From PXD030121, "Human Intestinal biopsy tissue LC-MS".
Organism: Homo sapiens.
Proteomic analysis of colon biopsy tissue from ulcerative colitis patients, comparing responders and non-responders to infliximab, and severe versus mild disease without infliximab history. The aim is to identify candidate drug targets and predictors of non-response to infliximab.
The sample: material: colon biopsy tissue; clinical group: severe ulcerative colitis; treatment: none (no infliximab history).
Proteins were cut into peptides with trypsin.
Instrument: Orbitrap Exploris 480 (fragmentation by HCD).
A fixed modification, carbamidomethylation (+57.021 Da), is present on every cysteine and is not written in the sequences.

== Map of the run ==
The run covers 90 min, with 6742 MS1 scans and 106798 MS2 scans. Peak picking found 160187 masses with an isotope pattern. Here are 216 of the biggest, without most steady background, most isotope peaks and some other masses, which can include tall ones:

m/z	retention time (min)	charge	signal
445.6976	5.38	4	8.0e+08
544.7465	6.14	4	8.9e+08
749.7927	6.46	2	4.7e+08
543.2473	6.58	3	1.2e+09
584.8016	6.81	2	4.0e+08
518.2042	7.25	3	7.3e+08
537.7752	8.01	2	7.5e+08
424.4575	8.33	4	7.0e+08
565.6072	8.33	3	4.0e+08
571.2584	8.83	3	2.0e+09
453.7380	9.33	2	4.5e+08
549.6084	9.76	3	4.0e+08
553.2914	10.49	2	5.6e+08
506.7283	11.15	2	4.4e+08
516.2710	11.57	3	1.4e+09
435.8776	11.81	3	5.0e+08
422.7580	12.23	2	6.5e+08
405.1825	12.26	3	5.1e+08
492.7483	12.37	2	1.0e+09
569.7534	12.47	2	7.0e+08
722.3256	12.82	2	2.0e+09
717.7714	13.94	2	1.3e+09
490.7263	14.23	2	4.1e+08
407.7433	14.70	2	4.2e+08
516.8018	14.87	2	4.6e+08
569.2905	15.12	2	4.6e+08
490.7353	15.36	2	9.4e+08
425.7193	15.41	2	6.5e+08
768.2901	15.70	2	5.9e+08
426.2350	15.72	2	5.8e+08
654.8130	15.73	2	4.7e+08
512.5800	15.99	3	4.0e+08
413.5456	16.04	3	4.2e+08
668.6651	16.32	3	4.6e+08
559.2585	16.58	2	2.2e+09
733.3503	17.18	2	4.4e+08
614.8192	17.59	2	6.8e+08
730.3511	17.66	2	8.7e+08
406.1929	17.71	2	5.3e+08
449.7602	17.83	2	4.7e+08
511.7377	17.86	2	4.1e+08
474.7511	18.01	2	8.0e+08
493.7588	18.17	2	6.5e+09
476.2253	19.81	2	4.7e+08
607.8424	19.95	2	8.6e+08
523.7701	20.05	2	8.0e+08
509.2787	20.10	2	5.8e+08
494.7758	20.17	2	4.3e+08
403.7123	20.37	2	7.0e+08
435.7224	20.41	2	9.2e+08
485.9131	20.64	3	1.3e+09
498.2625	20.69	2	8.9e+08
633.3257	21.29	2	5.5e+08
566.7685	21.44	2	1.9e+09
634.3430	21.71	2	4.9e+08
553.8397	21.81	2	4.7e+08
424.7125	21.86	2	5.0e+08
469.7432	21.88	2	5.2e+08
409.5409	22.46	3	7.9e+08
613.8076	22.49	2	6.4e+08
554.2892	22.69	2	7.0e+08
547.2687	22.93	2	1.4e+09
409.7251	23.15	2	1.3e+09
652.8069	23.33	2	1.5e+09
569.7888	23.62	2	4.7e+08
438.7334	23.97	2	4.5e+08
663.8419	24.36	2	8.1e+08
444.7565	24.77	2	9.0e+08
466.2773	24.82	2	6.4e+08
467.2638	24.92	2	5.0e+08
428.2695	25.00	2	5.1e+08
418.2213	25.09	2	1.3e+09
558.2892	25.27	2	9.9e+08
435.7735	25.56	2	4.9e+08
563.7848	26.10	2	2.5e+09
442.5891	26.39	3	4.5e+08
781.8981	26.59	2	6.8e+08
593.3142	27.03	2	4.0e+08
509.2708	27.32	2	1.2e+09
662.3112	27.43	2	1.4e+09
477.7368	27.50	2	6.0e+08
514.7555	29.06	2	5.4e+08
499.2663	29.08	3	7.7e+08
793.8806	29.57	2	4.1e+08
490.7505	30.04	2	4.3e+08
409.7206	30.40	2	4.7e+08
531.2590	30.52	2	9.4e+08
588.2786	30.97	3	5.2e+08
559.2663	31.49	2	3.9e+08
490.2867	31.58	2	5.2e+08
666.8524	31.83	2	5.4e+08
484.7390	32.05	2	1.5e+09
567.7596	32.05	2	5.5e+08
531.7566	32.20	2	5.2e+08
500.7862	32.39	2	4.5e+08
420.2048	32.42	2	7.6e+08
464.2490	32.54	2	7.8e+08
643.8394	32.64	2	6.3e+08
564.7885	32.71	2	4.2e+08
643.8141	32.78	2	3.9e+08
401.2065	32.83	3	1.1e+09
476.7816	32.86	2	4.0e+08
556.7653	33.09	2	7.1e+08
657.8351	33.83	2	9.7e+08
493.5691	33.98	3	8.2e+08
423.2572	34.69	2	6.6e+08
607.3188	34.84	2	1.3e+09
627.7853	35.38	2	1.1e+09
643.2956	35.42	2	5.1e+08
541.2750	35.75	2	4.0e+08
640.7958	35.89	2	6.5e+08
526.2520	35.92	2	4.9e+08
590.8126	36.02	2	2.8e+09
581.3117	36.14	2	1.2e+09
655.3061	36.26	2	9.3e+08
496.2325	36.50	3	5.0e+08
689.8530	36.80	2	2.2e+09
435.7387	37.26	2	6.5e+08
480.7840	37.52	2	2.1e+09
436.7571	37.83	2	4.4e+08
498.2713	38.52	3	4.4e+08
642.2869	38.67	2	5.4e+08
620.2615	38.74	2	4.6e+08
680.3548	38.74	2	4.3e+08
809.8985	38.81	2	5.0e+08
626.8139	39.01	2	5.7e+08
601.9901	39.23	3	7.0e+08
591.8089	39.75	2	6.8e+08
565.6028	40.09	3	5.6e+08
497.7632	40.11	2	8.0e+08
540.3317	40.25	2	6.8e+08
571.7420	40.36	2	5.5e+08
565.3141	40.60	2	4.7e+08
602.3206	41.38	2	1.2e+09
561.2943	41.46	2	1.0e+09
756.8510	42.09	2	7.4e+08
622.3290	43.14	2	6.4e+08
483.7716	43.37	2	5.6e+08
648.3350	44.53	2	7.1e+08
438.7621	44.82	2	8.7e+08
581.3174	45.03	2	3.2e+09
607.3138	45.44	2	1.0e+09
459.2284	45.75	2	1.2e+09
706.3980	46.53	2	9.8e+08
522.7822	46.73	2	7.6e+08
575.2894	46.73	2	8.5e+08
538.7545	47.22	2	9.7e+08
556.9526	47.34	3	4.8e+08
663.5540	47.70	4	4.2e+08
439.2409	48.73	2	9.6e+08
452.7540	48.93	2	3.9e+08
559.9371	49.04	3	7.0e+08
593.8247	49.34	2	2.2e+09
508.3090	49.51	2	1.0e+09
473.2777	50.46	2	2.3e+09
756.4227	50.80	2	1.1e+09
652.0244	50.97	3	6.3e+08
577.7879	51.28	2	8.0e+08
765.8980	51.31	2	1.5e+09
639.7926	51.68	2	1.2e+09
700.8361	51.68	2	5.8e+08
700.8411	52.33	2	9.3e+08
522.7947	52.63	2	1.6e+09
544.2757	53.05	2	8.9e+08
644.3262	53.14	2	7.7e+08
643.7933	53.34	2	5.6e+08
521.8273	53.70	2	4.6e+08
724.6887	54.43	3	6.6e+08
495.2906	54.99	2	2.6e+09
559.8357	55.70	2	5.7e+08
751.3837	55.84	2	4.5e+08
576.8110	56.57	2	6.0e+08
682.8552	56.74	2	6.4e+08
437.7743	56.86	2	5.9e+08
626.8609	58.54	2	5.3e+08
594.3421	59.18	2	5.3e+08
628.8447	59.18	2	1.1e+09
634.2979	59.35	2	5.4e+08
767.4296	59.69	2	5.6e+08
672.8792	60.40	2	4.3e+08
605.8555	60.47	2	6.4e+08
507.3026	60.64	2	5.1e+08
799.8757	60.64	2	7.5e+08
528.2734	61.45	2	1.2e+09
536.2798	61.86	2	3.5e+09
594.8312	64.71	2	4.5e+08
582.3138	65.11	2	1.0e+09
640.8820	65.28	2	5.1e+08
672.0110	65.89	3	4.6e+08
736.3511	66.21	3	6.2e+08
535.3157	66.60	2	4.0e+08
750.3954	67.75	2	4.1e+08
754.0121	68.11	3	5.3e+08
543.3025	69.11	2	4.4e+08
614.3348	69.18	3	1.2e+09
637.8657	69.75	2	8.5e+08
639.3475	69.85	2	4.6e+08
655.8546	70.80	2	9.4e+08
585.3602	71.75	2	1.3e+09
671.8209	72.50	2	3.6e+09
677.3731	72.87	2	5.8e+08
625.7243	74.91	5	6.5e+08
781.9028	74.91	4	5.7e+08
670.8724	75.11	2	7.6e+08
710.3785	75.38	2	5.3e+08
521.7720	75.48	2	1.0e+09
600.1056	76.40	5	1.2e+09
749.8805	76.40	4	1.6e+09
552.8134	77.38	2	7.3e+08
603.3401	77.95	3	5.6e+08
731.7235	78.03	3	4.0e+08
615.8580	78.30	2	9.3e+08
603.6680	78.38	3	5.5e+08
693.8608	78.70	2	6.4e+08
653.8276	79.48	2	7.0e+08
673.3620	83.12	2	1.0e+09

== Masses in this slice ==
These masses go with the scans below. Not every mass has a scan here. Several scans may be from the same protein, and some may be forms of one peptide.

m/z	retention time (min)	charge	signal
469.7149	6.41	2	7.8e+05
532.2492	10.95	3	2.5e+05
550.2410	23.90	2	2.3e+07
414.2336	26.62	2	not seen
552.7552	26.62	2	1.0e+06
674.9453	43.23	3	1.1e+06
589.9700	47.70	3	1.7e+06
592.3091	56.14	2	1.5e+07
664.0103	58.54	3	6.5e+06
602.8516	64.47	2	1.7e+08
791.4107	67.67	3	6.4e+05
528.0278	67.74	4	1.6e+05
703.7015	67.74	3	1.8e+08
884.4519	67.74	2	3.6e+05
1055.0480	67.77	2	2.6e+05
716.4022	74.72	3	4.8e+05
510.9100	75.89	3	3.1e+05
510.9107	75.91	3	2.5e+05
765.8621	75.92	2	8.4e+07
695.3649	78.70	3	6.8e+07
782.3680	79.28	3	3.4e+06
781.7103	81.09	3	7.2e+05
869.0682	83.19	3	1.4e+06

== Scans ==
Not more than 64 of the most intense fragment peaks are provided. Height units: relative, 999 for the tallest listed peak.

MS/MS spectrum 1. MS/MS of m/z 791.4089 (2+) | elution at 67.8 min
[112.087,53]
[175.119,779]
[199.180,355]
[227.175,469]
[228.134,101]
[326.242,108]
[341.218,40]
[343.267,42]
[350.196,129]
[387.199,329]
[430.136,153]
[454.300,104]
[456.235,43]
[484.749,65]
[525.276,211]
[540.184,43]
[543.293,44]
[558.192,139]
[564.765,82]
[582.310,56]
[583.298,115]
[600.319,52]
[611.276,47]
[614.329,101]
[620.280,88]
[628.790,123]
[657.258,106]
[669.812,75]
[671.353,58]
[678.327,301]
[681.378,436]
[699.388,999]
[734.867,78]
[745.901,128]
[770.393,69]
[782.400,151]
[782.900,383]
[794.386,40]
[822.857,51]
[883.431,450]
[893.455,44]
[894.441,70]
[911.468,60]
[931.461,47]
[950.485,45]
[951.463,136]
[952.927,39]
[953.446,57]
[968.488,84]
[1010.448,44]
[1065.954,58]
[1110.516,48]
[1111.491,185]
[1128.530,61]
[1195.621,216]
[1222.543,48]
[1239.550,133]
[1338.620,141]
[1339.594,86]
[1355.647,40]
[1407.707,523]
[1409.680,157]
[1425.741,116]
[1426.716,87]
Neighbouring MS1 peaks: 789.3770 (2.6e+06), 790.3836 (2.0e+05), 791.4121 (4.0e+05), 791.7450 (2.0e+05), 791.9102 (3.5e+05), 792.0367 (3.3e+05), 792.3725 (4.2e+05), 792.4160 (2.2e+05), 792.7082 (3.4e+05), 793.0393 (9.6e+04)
Shortlist:
* IIVQCGPDVGRPDR (near certain, 99%)
Source protein: Transgelin (TAGLN, Q01995)
Peak assignments:
175.12 y1
387.20 y3
543.29 y4
600.32 y5
699.39 y6
911.47 y8
456.24 y8^2
968.49 y9
484.75 y9^2
1128.53 y10
564.77 y10^2
628.79 y11^2
1355.65 y12
678.33 y12^2
734.87 y13^2
227.18 b2
326.24 b3
454.30 b4
614.33 b5
671.35 b6
883.43 b8
1195.62 b11
1407.71 b13
582.31 y5-H2O
583.30 y5-NH3
681.38 y6-H2O
893.46 y8-H2O
894.44 y8-NH3
950.49 y9-H2O
951.46 y9-NH3
1110.52 y10-H2O
1111.49 y10-NH3
1239.55 y11-NH3
620.28 y11-NH3^2
1338.62 y12-NH3
669.81 y12-NH3^2
199.18 a2
782.40 parent-H2O^2
782.90 parent-NH3^2
228.13 VQ internal
341.22 IVQ internal
430.14 CGPD internal
525.28 PDVGR internal
112.09 immonium R-NH3

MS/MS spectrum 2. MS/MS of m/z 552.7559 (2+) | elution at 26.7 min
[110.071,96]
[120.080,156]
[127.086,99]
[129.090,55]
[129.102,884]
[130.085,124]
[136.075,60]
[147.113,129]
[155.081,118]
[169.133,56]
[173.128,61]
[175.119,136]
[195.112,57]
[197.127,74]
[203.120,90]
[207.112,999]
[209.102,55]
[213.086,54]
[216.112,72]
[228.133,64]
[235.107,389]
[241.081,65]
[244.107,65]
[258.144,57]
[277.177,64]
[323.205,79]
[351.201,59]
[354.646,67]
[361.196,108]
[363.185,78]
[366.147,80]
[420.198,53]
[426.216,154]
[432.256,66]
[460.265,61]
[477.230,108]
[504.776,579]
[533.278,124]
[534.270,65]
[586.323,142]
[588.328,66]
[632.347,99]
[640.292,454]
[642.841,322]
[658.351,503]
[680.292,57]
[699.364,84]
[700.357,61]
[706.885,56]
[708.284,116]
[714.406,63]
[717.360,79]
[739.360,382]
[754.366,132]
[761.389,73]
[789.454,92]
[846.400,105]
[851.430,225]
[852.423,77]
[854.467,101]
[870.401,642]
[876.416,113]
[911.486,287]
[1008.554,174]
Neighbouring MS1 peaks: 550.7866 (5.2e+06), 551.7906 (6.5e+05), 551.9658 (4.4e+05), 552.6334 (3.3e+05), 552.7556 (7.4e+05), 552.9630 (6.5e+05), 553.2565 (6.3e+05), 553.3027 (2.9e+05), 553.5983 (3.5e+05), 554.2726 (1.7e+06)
Shortlist:
* SFMVYNSEK (near certain, 99%)
Source protein: N(4)-(beta-N-acetylglucosaminyl)-L-asparaginase (AGA, P20933)
Peak assignments:
147.11 y1
363.19 y3
477.23 y4
640.29 y5
739.36 y6
870.40 y7
235.11 b2
366.15 b3
129.10 y1-H2O
130.09 y1-NH3
258.14 y2-H2O
207.11 a2
120.08 immonium F
136.08 immonium Y

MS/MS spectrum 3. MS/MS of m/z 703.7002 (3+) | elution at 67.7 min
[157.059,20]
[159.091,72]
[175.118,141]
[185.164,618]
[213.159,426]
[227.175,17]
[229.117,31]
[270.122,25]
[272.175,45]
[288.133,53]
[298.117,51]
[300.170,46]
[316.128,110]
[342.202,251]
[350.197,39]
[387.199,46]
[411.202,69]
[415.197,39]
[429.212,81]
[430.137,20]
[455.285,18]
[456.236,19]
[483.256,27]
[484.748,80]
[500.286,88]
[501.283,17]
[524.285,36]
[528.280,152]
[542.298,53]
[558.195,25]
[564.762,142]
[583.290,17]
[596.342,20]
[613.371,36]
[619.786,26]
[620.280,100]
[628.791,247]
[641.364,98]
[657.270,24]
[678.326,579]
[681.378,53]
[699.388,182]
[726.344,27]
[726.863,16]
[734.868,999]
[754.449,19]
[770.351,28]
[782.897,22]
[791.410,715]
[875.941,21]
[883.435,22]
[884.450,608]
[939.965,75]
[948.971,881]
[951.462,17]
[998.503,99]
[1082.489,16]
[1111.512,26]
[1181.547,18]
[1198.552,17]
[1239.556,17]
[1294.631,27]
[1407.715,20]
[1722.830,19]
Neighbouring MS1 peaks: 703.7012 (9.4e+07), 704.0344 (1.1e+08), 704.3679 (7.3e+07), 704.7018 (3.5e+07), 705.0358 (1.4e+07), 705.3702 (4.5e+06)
Against scan 1, this peptide measures about 527.28 Da heavier. The peaks in common include scan 1's y3, y6, y8^2, y9^2, y10^2, y11^2, y12^2 and y13^2. Shifted by that mass: that scan's b2 to 754.45 (b6 here).
Shortlist:
* LVEWIIVQCGPDVGRPDR (near certain, 99%)
Source protein: Transgelin (TAGLN, Q01995)
Peak assignments:
175.12 y1
387.20 y3
699.39 y6
350.20 y6^2
456.24 y8^2
484.75 y9^2
564.76 y10^2
628.79 y11^2
678.33 y12^2
734.87 y13^2
791.41 y14^2
884.45 y15^2
948.97 y16^2
998.50 y17^2
213.16 b2
342.20 b3
528.28 b4
641.36 b5
754.45 b6
583.29 y5-NH3
681.38 y6-H2O
951.46 y9-NH3
1239.56 y11-NH3
619.79 y11-H2O^2
620.28 y11-NH3^2
782.90 y14-NH3^2
875.94 y15-NH3^2
939.97 y16-H2O^2
185.16 a2
500.29 a4
613.37 a5
227.18 II internal
229.12 VE internal
272.18 WI-CO internal
288.13 EW-CO internal
298.12 EW-H2O internal
300.17 WI internal
316.13 EW internal
411.20 EWI-H2O internal
415.20 VEW internal
429.21 EWI internal
430.14 CGPD internal
542.30 EWII internal
159.09 immonium W

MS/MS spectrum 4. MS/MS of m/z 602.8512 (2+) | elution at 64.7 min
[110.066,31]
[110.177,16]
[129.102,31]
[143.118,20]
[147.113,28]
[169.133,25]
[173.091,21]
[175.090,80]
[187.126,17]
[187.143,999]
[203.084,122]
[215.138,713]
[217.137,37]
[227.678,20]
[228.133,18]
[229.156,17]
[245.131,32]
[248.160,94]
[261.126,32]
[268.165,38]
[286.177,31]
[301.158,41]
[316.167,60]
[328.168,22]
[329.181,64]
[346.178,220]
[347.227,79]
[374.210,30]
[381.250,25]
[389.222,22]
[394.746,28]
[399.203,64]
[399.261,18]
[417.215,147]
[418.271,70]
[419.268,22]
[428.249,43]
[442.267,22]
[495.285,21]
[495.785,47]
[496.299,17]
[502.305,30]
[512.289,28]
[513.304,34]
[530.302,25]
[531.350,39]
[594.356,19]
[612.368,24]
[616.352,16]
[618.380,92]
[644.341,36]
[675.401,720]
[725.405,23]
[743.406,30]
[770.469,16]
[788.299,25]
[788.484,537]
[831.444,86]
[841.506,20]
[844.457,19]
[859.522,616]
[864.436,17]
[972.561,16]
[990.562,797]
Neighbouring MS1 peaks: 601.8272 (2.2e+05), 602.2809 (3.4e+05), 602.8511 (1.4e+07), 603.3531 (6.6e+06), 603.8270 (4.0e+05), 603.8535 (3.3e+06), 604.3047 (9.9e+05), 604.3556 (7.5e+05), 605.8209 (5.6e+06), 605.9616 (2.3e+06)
Shortlist:
* TLMALGSLAVTK (near certain, 99%)
Source protein: Transgelin (TAGLN, Q01995)
Peak assignments:
147.11 y1
248.16 y2
347.23 y3
531.35 y5
618.38 y6
675.40 y7
788.48 y8
394.75 y8^2
859.52 y9
990.56 y10
495.79 y10^2
215.14 b2
346.18 b3
417.22 b4
530.30 b5
129.10 y1-H2O
770.47 y8-H2O
841.51 y9-H2O
328.17 b3-H2O
399.20 b4-H2O
512.29 b5-H2O
187.14 a2
389.22 a4
502.31 a5
175.09 MA-CO internal
203.08 MA internal
217.14 LM-CO internal
245.13 LM internal
316.17 LMA internal
329.18 ALGS internal

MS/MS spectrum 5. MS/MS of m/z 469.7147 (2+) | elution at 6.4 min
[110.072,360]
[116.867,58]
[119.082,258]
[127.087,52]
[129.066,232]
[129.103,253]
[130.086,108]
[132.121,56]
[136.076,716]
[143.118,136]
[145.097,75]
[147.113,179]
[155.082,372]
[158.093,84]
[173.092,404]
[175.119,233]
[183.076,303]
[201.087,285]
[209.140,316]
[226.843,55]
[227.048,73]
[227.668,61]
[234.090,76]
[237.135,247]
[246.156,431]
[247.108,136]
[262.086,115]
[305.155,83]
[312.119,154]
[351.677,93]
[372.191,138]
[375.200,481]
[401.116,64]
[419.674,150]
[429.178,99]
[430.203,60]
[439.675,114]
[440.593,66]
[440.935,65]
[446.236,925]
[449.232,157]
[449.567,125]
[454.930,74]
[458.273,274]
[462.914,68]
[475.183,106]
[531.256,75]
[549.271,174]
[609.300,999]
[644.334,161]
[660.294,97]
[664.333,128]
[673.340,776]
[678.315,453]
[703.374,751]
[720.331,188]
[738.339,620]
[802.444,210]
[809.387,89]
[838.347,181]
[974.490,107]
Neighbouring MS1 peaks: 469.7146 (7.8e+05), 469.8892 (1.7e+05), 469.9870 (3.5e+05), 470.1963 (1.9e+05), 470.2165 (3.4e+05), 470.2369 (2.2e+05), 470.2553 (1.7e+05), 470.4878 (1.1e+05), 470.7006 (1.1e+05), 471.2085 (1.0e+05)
Shortlist:
* EAEYAEAR (near certain, 99%)
Source protein: SUZ RNA-binding domain-containing (SZRD1, Q7Z422)
Peak assignments:
175.12 y1
246.16 y2
375.20 y3
446.24 y4
609.30 y5
305.16 y5^2
738.34 y6
809.39 y7
201.09 b2
158.09 y1-NH3
720.33 y6-H2O
183.08 b2-H2O
312.12 b3-H2O
475.18 b4-H2O
173.09 a2
136.08 immonium Y

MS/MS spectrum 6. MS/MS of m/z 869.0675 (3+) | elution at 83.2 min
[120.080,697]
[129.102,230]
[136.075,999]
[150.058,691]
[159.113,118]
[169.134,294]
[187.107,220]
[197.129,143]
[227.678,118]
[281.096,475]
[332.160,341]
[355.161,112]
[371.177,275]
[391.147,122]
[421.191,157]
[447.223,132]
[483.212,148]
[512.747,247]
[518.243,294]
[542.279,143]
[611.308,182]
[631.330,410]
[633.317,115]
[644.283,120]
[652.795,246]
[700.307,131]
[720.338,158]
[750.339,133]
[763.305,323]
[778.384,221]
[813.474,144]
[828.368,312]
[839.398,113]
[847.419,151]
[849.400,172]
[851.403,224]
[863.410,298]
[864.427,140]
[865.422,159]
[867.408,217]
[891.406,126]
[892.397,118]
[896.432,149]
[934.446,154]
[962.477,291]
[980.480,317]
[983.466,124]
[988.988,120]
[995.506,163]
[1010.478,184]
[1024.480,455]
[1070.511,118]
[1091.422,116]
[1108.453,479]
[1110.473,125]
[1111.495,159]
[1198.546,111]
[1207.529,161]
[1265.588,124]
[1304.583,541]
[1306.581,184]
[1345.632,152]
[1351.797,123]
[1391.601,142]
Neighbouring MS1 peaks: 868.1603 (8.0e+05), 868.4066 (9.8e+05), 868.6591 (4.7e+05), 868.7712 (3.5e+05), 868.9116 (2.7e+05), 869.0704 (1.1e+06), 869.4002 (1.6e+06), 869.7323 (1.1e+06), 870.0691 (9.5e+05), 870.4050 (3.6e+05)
Shortlist:
* VSYPLCFIFSSPVGCKPEQQMM (near certain, 99%)
Source protein: Glia maturation factor gamma (GMFG, O60234) (or a close relative)
Peak assignments:
150.06 y1
281.10 y2
763.31 y6
891.41 y7
1108.45 y9
1207.53 y10
1304.58 y11
652.80 y11^2
1391.60 y12
187.11 b2
447.22 b4
720.34 b6
867.41 b7
980.48 b8
391.15 y3-H2O
1091.42 y9-NH3
644.28 y11-NH3^2
934.45 y16-H2O^2
332.16 b3-H2O
849.40 b7-H2O
962.48 b8-H2O
159.11 a2
863.41 parent-NH3^3
169.13 PV-CO internal
197.13 PV internal
355.16 PEQ internal
371.18 PLC internal
421.19 LCF internal
518.24 PLCF internal
631.33 PLCFI internal
120.08 immonium F
136.08 immonium Y

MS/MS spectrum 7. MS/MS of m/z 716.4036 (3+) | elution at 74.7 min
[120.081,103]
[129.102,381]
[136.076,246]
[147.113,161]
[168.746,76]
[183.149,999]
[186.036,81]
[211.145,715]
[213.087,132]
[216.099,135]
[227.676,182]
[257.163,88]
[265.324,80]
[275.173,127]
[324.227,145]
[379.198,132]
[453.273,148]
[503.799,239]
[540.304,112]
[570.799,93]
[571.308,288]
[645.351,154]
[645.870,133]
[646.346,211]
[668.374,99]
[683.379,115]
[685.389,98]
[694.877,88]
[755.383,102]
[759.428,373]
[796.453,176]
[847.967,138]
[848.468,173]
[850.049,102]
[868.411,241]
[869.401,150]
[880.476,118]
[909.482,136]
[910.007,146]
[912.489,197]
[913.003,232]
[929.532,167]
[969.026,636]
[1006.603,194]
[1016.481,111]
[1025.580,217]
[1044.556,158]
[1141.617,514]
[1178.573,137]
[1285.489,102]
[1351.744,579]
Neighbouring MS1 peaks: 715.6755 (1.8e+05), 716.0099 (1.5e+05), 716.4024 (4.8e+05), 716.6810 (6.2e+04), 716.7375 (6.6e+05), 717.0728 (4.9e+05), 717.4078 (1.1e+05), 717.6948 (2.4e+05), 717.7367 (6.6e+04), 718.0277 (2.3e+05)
Shortlist:
* PLLESQKPLPDAVLEELQK (near certain, 99%)
Source protein: Superkiller complex protein 3 (SKIC3, Q6PGP7)
Peak assignments:
147.11 y1
275.17 y2
646.35 y5
759.43 y6
929.53 y8
1044.56 y9
1141.62 y10
571.31 y10^2
1351.74 y12
847.97 y15^2
912.49 y16^2
969.03 y17^2
1025.58 y18^2
211.15 b2
324.23 b3
453.27 b4
540.30 b5
668.37 b6
796.45 b7
1006.60 b9
503.80 b9^2
645.35 b12^2
880.48 b16^2
129.10 y1-H2O
257.16 y2-H2O
183.15 a2
213.09 PD internal
216.10 SQ internal
848.47 y15^2 M+1

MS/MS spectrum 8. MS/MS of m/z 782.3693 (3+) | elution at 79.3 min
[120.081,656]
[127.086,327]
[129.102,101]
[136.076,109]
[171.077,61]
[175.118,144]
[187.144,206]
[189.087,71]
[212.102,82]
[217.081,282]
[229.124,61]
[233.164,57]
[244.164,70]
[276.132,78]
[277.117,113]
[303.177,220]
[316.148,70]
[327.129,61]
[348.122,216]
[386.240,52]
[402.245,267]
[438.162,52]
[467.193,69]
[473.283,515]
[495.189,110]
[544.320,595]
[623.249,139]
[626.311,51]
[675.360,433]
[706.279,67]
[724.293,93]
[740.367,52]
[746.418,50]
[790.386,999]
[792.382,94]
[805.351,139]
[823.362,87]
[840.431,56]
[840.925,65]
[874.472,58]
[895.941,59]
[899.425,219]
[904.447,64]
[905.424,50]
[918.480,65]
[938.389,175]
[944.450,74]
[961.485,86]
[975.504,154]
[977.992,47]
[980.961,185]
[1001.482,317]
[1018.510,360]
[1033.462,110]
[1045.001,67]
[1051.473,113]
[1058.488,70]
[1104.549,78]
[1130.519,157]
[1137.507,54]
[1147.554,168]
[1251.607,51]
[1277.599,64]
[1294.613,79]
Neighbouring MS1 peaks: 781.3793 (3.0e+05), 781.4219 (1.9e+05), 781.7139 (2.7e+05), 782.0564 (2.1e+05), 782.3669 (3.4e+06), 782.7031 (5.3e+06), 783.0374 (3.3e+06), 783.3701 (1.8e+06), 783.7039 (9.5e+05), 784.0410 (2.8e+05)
Shortlist:
* TDMFQTVDLFEGK[Carbamyl]DMAAVQR (very likely, 90%)
Source protein: Transgelin (TAGLN, Q01995)
Peak assignments:
175.12 y1
303.18 y2
402.25 y3
473.28 y4
544.32 y5
675.36 y6
790.39 y7
961.49 y8
1018.51 y9
1147.55 y10
1294.61 y11
217.08 b2
348.12 b3
495.19 b4
623.25 b5
724.29 b6
823.36 b7
938.39 b8
1051.47 b9
1001.48 y9-NH3
1130.52 y10-NH3
1277.60 y11-NH3
706.28 b6-H2O
805.35 b7-H2O
1033.46 b9-H2O
189.09 a2
467.19 a4
276.13 FQ internal
277.12 FE internal
316.15 TVD internal
120.08 immonium F

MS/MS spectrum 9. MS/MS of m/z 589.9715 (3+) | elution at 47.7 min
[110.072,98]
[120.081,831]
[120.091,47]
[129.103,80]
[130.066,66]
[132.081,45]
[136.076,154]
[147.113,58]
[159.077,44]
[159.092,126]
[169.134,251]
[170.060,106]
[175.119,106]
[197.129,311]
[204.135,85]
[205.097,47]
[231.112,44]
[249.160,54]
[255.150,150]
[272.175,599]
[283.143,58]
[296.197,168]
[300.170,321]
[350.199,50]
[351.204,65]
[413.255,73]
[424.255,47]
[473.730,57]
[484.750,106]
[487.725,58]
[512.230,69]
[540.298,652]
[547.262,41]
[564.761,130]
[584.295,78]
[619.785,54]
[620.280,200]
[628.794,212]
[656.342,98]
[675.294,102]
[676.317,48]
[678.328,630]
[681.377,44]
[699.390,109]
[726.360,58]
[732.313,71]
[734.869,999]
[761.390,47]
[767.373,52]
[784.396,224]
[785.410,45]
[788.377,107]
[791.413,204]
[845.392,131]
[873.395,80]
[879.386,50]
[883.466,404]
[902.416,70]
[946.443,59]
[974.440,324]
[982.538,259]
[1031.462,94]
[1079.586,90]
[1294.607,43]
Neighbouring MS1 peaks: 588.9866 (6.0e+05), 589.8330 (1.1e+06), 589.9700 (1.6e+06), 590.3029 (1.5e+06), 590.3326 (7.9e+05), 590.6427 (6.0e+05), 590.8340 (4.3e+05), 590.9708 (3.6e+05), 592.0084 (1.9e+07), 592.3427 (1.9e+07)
Relative to scan 1, the neutral mass is about 186.09 Da heavier. The peaks in common include scan 1's y1, y6, y9^2, y10^2, y11^2, y12^2 and y13^2. Moved by the same mass: scan 1's b2 to 413.26 (b3 here).
Shortlist:
* WIIVQCGPDVGRPDR (near certain, 98%)
Source protein: Transgelin (TAGLN, Q01995)
Peak assignments:
175.12 y1
699.39 y6
350.20 y6^2
484.75 y9^2
564.76 y10^2
628.79 y11^2
678.33 y12^2
734.87 y13^2
791.41 y14^2
300.17 b2
413.26 b3
681.38 y6-H2O
619.79 y11-H2O^2
620.28 y11-NH3^2
726.36 y13-NH3^2
272.18 a2
584.30 parent-NH3^3
159.09 immonium W

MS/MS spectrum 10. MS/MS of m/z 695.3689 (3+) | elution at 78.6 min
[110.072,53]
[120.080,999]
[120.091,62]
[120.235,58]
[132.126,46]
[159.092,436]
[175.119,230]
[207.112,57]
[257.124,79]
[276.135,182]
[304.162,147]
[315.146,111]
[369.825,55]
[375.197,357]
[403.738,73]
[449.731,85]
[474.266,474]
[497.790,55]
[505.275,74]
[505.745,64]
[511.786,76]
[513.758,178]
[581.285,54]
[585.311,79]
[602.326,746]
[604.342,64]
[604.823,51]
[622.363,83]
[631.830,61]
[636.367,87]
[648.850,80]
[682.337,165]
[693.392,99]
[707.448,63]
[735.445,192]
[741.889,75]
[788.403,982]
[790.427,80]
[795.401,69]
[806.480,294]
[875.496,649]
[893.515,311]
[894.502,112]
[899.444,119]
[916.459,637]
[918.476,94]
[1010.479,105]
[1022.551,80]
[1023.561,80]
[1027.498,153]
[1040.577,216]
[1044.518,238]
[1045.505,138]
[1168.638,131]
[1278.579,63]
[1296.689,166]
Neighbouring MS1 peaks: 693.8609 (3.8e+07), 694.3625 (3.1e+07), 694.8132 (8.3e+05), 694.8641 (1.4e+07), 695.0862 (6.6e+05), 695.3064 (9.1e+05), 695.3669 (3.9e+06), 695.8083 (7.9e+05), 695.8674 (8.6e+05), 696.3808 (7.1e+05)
Shortlist:
* LPGPLGTVASFQQWQVAER (near certain, 98%)
Source protein: Protein mono-ADP-ribosyltransferase PARP10 (PARP10, Q53GL7)
Peak assignments:
175.12 y1
304.16 y2
375.20 y3
474.27 y4
602.33 y5
788.40 y6
916.46 y7
1044.52 y8
636.37 b7
735.45 b8
806.48 b9
893.52 b10
1040.58 b11
1168.64 b12
1296.69 b13
899.44 y7-NH3
449.73 y7-H2O^2
1027.50 y8-NH3
513.76 y8-H2O^2
795.40 y14-NH3^2
875.50 b10-H2O
1022.55 b11-H2O
707.45 a8
257.12 QQ internal
276.14 FQ internal
315.15 QW internal
120.08 immonium F
159.09 immonium W
1023.56 b11-H2O M+1

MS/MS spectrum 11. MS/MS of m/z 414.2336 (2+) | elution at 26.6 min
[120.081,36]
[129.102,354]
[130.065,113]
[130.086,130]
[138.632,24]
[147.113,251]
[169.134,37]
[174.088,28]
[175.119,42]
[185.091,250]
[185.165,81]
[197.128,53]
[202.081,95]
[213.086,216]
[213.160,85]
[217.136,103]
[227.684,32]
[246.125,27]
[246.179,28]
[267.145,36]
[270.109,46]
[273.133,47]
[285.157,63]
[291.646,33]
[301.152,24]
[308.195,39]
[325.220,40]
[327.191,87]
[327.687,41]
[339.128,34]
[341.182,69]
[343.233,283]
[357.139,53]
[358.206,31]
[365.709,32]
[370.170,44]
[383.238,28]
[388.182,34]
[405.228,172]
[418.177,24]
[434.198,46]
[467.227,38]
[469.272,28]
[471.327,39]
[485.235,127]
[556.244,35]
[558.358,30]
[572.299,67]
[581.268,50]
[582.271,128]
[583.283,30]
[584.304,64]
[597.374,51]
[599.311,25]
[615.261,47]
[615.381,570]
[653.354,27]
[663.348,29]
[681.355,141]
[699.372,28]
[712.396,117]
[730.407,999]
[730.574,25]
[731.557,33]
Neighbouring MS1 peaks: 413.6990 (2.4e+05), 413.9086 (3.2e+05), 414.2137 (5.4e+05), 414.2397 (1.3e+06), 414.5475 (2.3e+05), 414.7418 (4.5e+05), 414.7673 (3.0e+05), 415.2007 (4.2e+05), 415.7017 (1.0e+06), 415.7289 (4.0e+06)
Shortlist:
* PDGSKPVK (near certain, 99%)
Source protein: Transgelin (TAGLN, Q01995)
Peak assignments:
147.11 y1
246.18 y2
343.23 y3
471.33 y4
558.36 y5
615.38 y6
308.20 y6^2
730.41 y7
365.71 y7^2
213.09 b2
270.11 b3
357.14 b4
485.24 b5
291.65 b6^2
681.36 b7
341.18 b7^2
129.10 y1-H2O
130.09 y1-NH3
325.22 y3-H2O
597.37 y6-H2O
712.40 y7-H2O
339.13 b4-H2O
467.23 b5-H2O
663.35 b7-H2O
185.09 a2
405.23 parent-H2O^2
169.13 PV-CO internal
197.13 PV internal
388.18 DGSK internal

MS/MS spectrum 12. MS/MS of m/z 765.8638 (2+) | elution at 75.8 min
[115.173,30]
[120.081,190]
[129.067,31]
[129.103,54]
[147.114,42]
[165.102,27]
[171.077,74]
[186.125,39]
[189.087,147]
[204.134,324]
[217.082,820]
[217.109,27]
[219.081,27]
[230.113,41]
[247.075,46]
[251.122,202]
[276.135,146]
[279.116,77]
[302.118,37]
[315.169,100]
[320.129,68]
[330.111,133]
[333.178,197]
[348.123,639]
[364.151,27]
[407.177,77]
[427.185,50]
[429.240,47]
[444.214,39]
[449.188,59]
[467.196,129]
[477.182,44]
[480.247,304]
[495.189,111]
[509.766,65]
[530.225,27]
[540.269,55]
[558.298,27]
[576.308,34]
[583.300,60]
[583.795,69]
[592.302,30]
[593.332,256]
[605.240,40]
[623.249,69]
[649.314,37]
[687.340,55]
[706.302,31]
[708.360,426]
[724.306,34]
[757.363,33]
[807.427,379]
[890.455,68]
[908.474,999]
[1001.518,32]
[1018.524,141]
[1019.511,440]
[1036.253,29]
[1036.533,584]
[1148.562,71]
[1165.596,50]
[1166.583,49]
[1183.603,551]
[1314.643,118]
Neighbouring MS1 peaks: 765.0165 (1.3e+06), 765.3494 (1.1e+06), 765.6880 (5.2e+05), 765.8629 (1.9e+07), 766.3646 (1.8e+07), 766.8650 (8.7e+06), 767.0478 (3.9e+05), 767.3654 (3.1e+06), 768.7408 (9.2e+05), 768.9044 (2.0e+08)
Compared with scan 8, the neutral mass is about 814.37 Da lighter. Recurring here: scan 8's b2, b3, b4, b5 and b6. Shifted by that mass: scan 8's y8 to 147.11 (y1 here), y9 to 204.13 (y2 here), y10 to 333.18 (y3 here), y11 to 480.25 (y4 here).
Shortlist:
* TDMFQTVDLFEGK (near certain, 99%)
Source protein: Transgelin (TAGLN, Q01995)
Peak assignments:
147.11 y1
204.13 y2
333.18 y3
480.25 y4
593.33 y5
708.36 y6
807.43 y7
908.47 y8
1036.53 y9
1183.60 y10
592.30 y10^2
1314.64 y11
217.08 b2
348.12 b3
495.19 b4
623.25 b5
724.31 b6
129.10 y1-H2O
186.13 y2-H2O
315.17 y3-H2O
576.31 y5-NH3
1018.52 y9-H2O
1019.51 y9-NH3
509.77 y9-H2O^2
1165.60 y10-H2O
1166.58 y10-NH3
583.30 y10-H2O^2
583.80 y10-NH3^2
649.31 y11-NH3^2
330.11 b3-H2O
477.18 b4-H2O
605.24 b5-H2O
189.09 a2
320.13 a3
467.20 a4
219.08 DM-CO internal
230.11 QT internal
247.08 DM internal
251.12 MF-CO internal
276.14 FQ internal
279.12 MF internal
407.18 MFQ internal
120.08 immonium F

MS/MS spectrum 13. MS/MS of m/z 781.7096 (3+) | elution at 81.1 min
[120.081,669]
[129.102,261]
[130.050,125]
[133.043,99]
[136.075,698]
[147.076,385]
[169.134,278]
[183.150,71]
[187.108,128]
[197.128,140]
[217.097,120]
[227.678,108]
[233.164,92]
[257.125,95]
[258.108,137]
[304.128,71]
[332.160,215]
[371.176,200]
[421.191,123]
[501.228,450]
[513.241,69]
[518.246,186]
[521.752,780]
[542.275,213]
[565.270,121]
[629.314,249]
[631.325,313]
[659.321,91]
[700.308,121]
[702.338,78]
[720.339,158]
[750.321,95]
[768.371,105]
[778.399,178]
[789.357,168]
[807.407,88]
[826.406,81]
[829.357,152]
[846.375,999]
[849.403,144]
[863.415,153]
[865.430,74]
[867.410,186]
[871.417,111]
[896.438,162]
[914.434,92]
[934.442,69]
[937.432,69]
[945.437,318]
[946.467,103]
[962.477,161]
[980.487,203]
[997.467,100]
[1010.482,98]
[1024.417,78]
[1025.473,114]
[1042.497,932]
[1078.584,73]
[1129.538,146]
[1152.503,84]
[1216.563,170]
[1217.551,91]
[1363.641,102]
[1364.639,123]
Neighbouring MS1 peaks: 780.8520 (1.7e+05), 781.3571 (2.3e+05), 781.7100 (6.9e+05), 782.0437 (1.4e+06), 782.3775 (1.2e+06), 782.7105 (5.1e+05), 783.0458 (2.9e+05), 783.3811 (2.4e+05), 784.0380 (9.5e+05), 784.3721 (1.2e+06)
Compared with scan 6, this peptide measures about 262.07 Da lighter. Recurring here: that scan's b2, b6, b7 and b8. Moved by the same mass, divided by the ion's charge: that scan's y6 to 501.23 (y4 here), y9 to 846.38 (y7 here), y10 to 945.44 (y8 here), y11 to 1042.50 (y9 here), y11^2 to 521.75 (y9^2 here).
Shortlist:
* VSYPLCFIFSSPVGCKPEQQ (near certain, 99%)
Source protein: Glia maturation factor gamma (GMFG, O60234) (or a close relative)
Peak assignments:
147.08 y1
501.23 y4
629.31 y5
789.36 y6
846.38 y7
945.44 y8
1042.50 y9
521.75 y9^2
1129.54 y10
565.27 y10^2
1216.56 y11
1363.64 y12
997.47 y17^2
187.11 b2
720.34 b6
867.41 b7
980.49 b8
130.05 y1-NH3
257.13 y2-H2O
258.11 y2-NH3
829.36 y7-NH3
1025.47 y9-NH3
513.24 y9-NH3^2
332.16 b3-H2O
702.34 b6-H2O
849.40 b7-H2O
962.48 b8-H2O
169.13 PV-CO internal
197.13 PV internal
371.18 PLC internal
421.19 LCF internal
518.25 PLCF internal
542.28 PVGCK internal
631.33 PLCFI internal
778.40 PLCFIF internal
120.08 immonium F
133.04 immonium C(cam)
136.08 immonium Y
1364.64 y12 M+1

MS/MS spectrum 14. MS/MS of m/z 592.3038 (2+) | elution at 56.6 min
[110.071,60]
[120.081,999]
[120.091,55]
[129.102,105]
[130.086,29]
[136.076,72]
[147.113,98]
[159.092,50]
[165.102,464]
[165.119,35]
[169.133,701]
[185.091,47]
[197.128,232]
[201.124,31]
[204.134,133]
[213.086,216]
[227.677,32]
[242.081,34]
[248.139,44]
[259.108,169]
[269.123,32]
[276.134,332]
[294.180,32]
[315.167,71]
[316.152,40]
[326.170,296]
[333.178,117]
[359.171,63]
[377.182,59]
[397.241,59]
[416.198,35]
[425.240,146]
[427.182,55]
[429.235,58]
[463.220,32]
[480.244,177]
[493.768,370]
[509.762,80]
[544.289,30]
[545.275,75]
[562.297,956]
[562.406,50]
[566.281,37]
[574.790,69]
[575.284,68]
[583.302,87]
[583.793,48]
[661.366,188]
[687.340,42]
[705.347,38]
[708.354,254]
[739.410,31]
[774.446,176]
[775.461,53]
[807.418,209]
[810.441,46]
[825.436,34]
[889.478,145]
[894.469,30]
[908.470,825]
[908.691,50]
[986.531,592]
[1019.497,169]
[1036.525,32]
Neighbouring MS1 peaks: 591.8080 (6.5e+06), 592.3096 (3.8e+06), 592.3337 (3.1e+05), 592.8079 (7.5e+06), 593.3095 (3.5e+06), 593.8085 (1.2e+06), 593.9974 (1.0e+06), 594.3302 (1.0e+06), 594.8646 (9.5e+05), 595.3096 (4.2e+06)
Against scan 12, this peptide measures about 347.12 Da lighter. The peaks in common include that scan's y1, y2, y3, y4, y6, y7, y8 and y9. Shifted by that mass: that scan's b5 to 276.13 (b2 here), b6 to 377.18 (b3 here).
Shortlist:
* FQTVDLFEGK (near certain, 99%)
Source protein: Transgelin (TAGLN, Q01995)
Peak assignments:
147.11 y1
204.13 y2
333.18 y3
480.24 y4
708.35 y6
807.42 y7
908.47 y8
1036.53 y9
276.13 b2
377.18 b3
129.10 y1-H2O
130.09 y1-NH3
315.17 y3-H2O
316.15 y3-NH3
463.22 y4-NH3
509.76 y9-H2O^2
259.11 b2-NH3
359.17 b3-H2O
248.14 a2
583.30 parent-H2O^2
583.79 parent-NH3^2
201.12 TV internal
429.24 TVDL internal
120.08 immonium F

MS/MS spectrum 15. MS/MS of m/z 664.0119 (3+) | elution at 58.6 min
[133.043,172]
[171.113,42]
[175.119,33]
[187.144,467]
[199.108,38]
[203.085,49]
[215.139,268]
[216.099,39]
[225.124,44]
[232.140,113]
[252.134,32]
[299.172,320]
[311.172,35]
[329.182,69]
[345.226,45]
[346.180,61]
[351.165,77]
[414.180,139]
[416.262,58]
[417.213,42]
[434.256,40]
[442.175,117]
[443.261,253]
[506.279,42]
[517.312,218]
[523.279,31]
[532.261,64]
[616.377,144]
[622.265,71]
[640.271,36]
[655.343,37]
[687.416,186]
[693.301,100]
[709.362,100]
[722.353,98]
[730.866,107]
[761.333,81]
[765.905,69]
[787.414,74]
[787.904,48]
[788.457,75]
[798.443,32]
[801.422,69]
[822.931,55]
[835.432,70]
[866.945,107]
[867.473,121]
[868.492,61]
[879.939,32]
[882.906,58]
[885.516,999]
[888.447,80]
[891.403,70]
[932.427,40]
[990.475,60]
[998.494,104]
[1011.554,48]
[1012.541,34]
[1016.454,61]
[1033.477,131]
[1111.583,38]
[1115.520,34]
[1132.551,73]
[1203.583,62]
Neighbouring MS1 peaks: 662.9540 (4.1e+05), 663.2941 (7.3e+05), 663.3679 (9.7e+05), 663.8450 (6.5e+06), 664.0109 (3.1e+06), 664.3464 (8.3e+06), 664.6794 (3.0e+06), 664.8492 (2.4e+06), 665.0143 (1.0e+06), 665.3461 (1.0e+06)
Against scan 4, this peptide measures about 785.33 Da heavier. The peaks in common include that scan's b2, b3 and b4. Shifted by that mass, divided by the ion's charge: scan 4's y1 to 932.43 (y7 here), y2 to 1033.48 (y8 here), y3 to 1132.55 (y9 here), y8^2 to 787.41 (y14^2 here), y10^2 to 888.45 (y16^2 here).
Shortlist:
* TLMALGSLAVTK[Carbamyl]NDGHYR (very likely, 90%)
Source protein: Transgelin (TAGLN, Q01995)
Peak assignments:
175.12 y1
532.26 y4
761.33 y6
932.43 y7
1033.48 y8
1132.55 y9
1203.58 y10
730.87 y13^2
787.41 y14^2
822.93 y15^2
888.45 y16^2
215.14 b2
346.18 b3
417.21 b4
1016.45 y8-NH3
1115.52 y9-NH3
722.35 y13-NH3^2
879.94 y16-NH3^2
187.14 a2
329.18 ALGS internal
443.26 AVTK[Carbamyl] internal

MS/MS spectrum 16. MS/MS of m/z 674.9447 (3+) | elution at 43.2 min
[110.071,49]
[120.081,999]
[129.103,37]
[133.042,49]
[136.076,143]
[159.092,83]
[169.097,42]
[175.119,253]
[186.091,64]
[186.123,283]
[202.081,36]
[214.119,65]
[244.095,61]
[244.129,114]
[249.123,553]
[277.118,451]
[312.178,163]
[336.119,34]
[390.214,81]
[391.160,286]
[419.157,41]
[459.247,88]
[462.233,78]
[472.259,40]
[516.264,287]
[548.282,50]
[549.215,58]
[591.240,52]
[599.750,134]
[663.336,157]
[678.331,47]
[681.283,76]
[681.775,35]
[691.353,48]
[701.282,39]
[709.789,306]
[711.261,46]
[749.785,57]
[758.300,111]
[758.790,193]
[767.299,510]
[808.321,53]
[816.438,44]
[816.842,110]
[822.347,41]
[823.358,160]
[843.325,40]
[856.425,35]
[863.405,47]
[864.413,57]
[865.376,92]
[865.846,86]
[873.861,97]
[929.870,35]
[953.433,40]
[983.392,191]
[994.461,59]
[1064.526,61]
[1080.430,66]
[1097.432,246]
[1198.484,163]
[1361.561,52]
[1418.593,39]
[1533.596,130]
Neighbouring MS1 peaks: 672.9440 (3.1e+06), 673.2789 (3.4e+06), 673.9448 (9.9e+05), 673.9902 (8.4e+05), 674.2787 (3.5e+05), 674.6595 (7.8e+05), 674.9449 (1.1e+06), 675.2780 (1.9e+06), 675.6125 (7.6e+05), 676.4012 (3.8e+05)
Shortlist:
* FENVN[Deamidated]GYTNCCFGFHR (near certain, 99%)
Source protein: Asparagine synthetase [glutamine-hydrolyzing] (ASNS, P08243)
Peak assignments:
175.12 y1
312.18 y2
459.25 y3
516.26 y4
663.34 y5
823.36 y6
983.39 y7
1097.43 y8
549.22 y8^2
1198.48 y9
599.75 y9^2
1361.56 y10
681.28 y10^2
1418.59 y11
709.79 y11^2
1533.60 y12
767.30 y12^2
816.84 y13^2
873.86 y14^2
277.12 b2
391.16 b3
1080.43 y8-NH3
591.24 y9-NH3^2
701.28 y11-NH3^2
758.30 y12-H2O^2
758.79 y12-NH3^2
929.87 y15-NH3^2
808.32 b7-NH3
249.12 a2
186.12 NV-CO internal
214.12 NV internal
336.12 N[Deamidated]GY internal
110.07 immonium H
120.08 immonium F
133.04 immonium C(cam)
136.08 immonium Y

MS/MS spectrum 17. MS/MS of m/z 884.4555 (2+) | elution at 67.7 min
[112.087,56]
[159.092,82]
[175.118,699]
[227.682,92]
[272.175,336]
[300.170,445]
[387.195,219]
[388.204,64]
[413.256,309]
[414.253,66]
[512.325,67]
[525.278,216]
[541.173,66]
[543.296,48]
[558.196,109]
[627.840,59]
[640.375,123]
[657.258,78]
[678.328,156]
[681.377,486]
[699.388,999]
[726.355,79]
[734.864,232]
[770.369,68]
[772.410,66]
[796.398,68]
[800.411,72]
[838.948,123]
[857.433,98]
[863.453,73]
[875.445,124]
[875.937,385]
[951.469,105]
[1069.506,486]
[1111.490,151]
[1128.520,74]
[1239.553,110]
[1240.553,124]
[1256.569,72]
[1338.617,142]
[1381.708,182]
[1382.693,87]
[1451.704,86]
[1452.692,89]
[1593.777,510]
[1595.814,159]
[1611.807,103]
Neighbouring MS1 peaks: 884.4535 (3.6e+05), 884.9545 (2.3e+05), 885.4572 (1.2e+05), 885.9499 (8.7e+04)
The same neutral mass as scan 9, at another charge, but 20 min later. The peaks in common include scan 9's b2, b3, y1, y6, y12^2 and y13^2.
Shortlist:
* WIIVQCGPDVGRPDR (near certain, 99%)
Source protein: Transgelin (TAGLN, Q01995)
Peak assignments:
175.12 y1
387.20 y3
543.30 y4
699.39 y6
1128.52 y10
1256.57 y11
678.33 y12^2
734.86 y13^2
300.17 b2
413.26 b3
512.33 b4
640.38 b5
800.41 b6
857.43 b7
1069.51 b9
1381.71 b12
1593.78 b14
681.38 y6-H2O
796.40 y7-H2O
951.47 y9-NH3
1111.49 y10-NH3
1239.55 y11-NH3
1338.62 y12-NH3
1451.70 y13-NH3
726.36 y13-NH3^2
272.18 a2
772.41 a6
875.45 parent-H2O^2
875.94 parent-NH3^2
525.28 PDVGR internal
112.09 immonium R-NH3
159.09 immonium W
1240.55 y11-NH3 M+1

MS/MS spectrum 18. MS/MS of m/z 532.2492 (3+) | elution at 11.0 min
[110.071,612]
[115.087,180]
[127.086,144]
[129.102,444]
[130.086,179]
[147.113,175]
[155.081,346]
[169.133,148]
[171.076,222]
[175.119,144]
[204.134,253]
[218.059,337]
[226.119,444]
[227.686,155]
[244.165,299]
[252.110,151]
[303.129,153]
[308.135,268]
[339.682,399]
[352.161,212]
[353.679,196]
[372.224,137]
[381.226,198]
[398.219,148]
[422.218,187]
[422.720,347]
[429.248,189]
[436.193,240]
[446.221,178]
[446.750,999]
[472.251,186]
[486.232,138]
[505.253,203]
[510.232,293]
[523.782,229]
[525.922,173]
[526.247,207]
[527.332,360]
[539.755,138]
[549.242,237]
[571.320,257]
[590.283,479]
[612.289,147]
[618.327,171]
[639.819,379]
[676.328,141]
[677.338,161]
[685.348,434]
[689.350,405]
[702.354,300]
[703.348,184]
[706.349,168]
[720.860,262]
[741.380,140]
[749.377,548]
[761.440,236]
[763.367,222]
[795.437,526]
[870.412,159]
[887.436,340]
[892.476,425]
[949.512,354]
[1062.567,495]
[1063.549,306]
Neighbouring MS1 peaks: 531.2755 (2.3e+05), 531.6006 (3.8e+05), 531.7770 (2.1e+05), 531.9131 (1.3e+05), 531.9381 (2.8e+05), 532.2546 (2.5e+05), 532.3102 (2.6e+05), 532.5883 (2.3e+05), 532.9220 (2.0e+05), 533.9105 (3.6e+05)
Shortlist:
* GCVVTSVESNSN[Deamidated]GRK (toss-up, 60%)
* GCVVTSVESN[Deamidated]SNGRK (long shot, 25%)
Source protein: Pleckstrin (PLEK, P08567)
Peak assignments (top candidate):
147.11 y1
676.33 y6
763.37 y7
539.76 y10^2
590.28 y11^2
639.82 y12^2
689.35 y13^2
218.06 b2
703.35 b7
129.10 y1-H2O
130.09 y1-NH3
526.25 parent-H2O^3

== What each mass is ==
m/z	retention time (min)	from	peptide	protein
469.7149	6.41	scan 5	EAEYAEAR	SZRD1
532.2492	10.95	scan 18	GCVVTSVESNSN[Deamidated]GRK (site uncertain)	PLEK
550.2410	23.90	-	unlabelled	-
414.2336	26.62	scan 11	PDGSKPVK	TAGLN
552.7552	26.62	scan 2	SFMVYNSEK	AGA
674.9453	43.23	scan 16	FENVN[Deamidated]GYTNCCFGFHR	ASNS
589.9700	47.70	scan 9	WIIVQCGPDVGRPDR	TAGLN
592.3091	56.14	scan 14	FQTVDLFEGK	TAGLN
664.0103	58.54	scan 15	TLMALGSLAVTK[Carbamyl]NDGHYR	TAGLN
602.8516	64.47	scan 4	TLMALGSLAVTK	TAGLN
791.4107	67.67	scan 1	IIVQCGPDVGRPDR	TAGLN
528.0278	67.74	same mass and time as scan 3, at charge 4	LVEWIIVQCGPDVGRPDR	TAGLN
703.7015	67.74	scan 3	LVEWIIVQCGPDVGRPDR	TAGLN
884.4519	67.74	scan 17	WIIVQCGPDVGRPDR	TAGLN
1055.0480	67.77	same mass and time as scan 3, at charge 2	LVEWIIVQCGPDVGRPDR	TAGLN
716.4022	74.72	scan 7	PLLESQKPLPDAVLEELQK	SKIC3
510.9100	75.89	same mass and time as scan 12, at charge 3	TDMFQTVDLFEGK	TAGLN
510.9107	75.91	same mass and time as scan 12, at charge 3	TDMFQTVDLFEGK	TAGLN
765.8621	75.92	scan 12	TDMFQTVDLFEGK	TAGLN
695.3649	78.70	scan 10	LPGPLGTVASFQQWQVAER	PARP10
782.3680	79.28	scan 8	TDMFQTVDLFEGK[Carbamyl]DMAAVQR	TAGLN
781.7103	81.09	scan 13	VSYPLCFIFSSPVGCKPEQQ	GMFG (or a close relative)
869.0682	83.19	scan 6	VSYPLCFIFSSPVGCKPEQQMM	GMFG (or a close relative)

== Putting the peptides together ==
- Scans 1, 3, 4, 8, 9, 11, 12, 14, 15 and 17: 9 peptides of Transgelin (TAGLN, Q01995). These scans cover residues 30-47, 71-78 and 109-146 of its 201 residues.
- Scans 6 and 13: 2 peptides of Glia maturation factor gamma (GMFG, O60234). These scans cover residues 82-103 of its 142 residues. Each could also come from a close relative.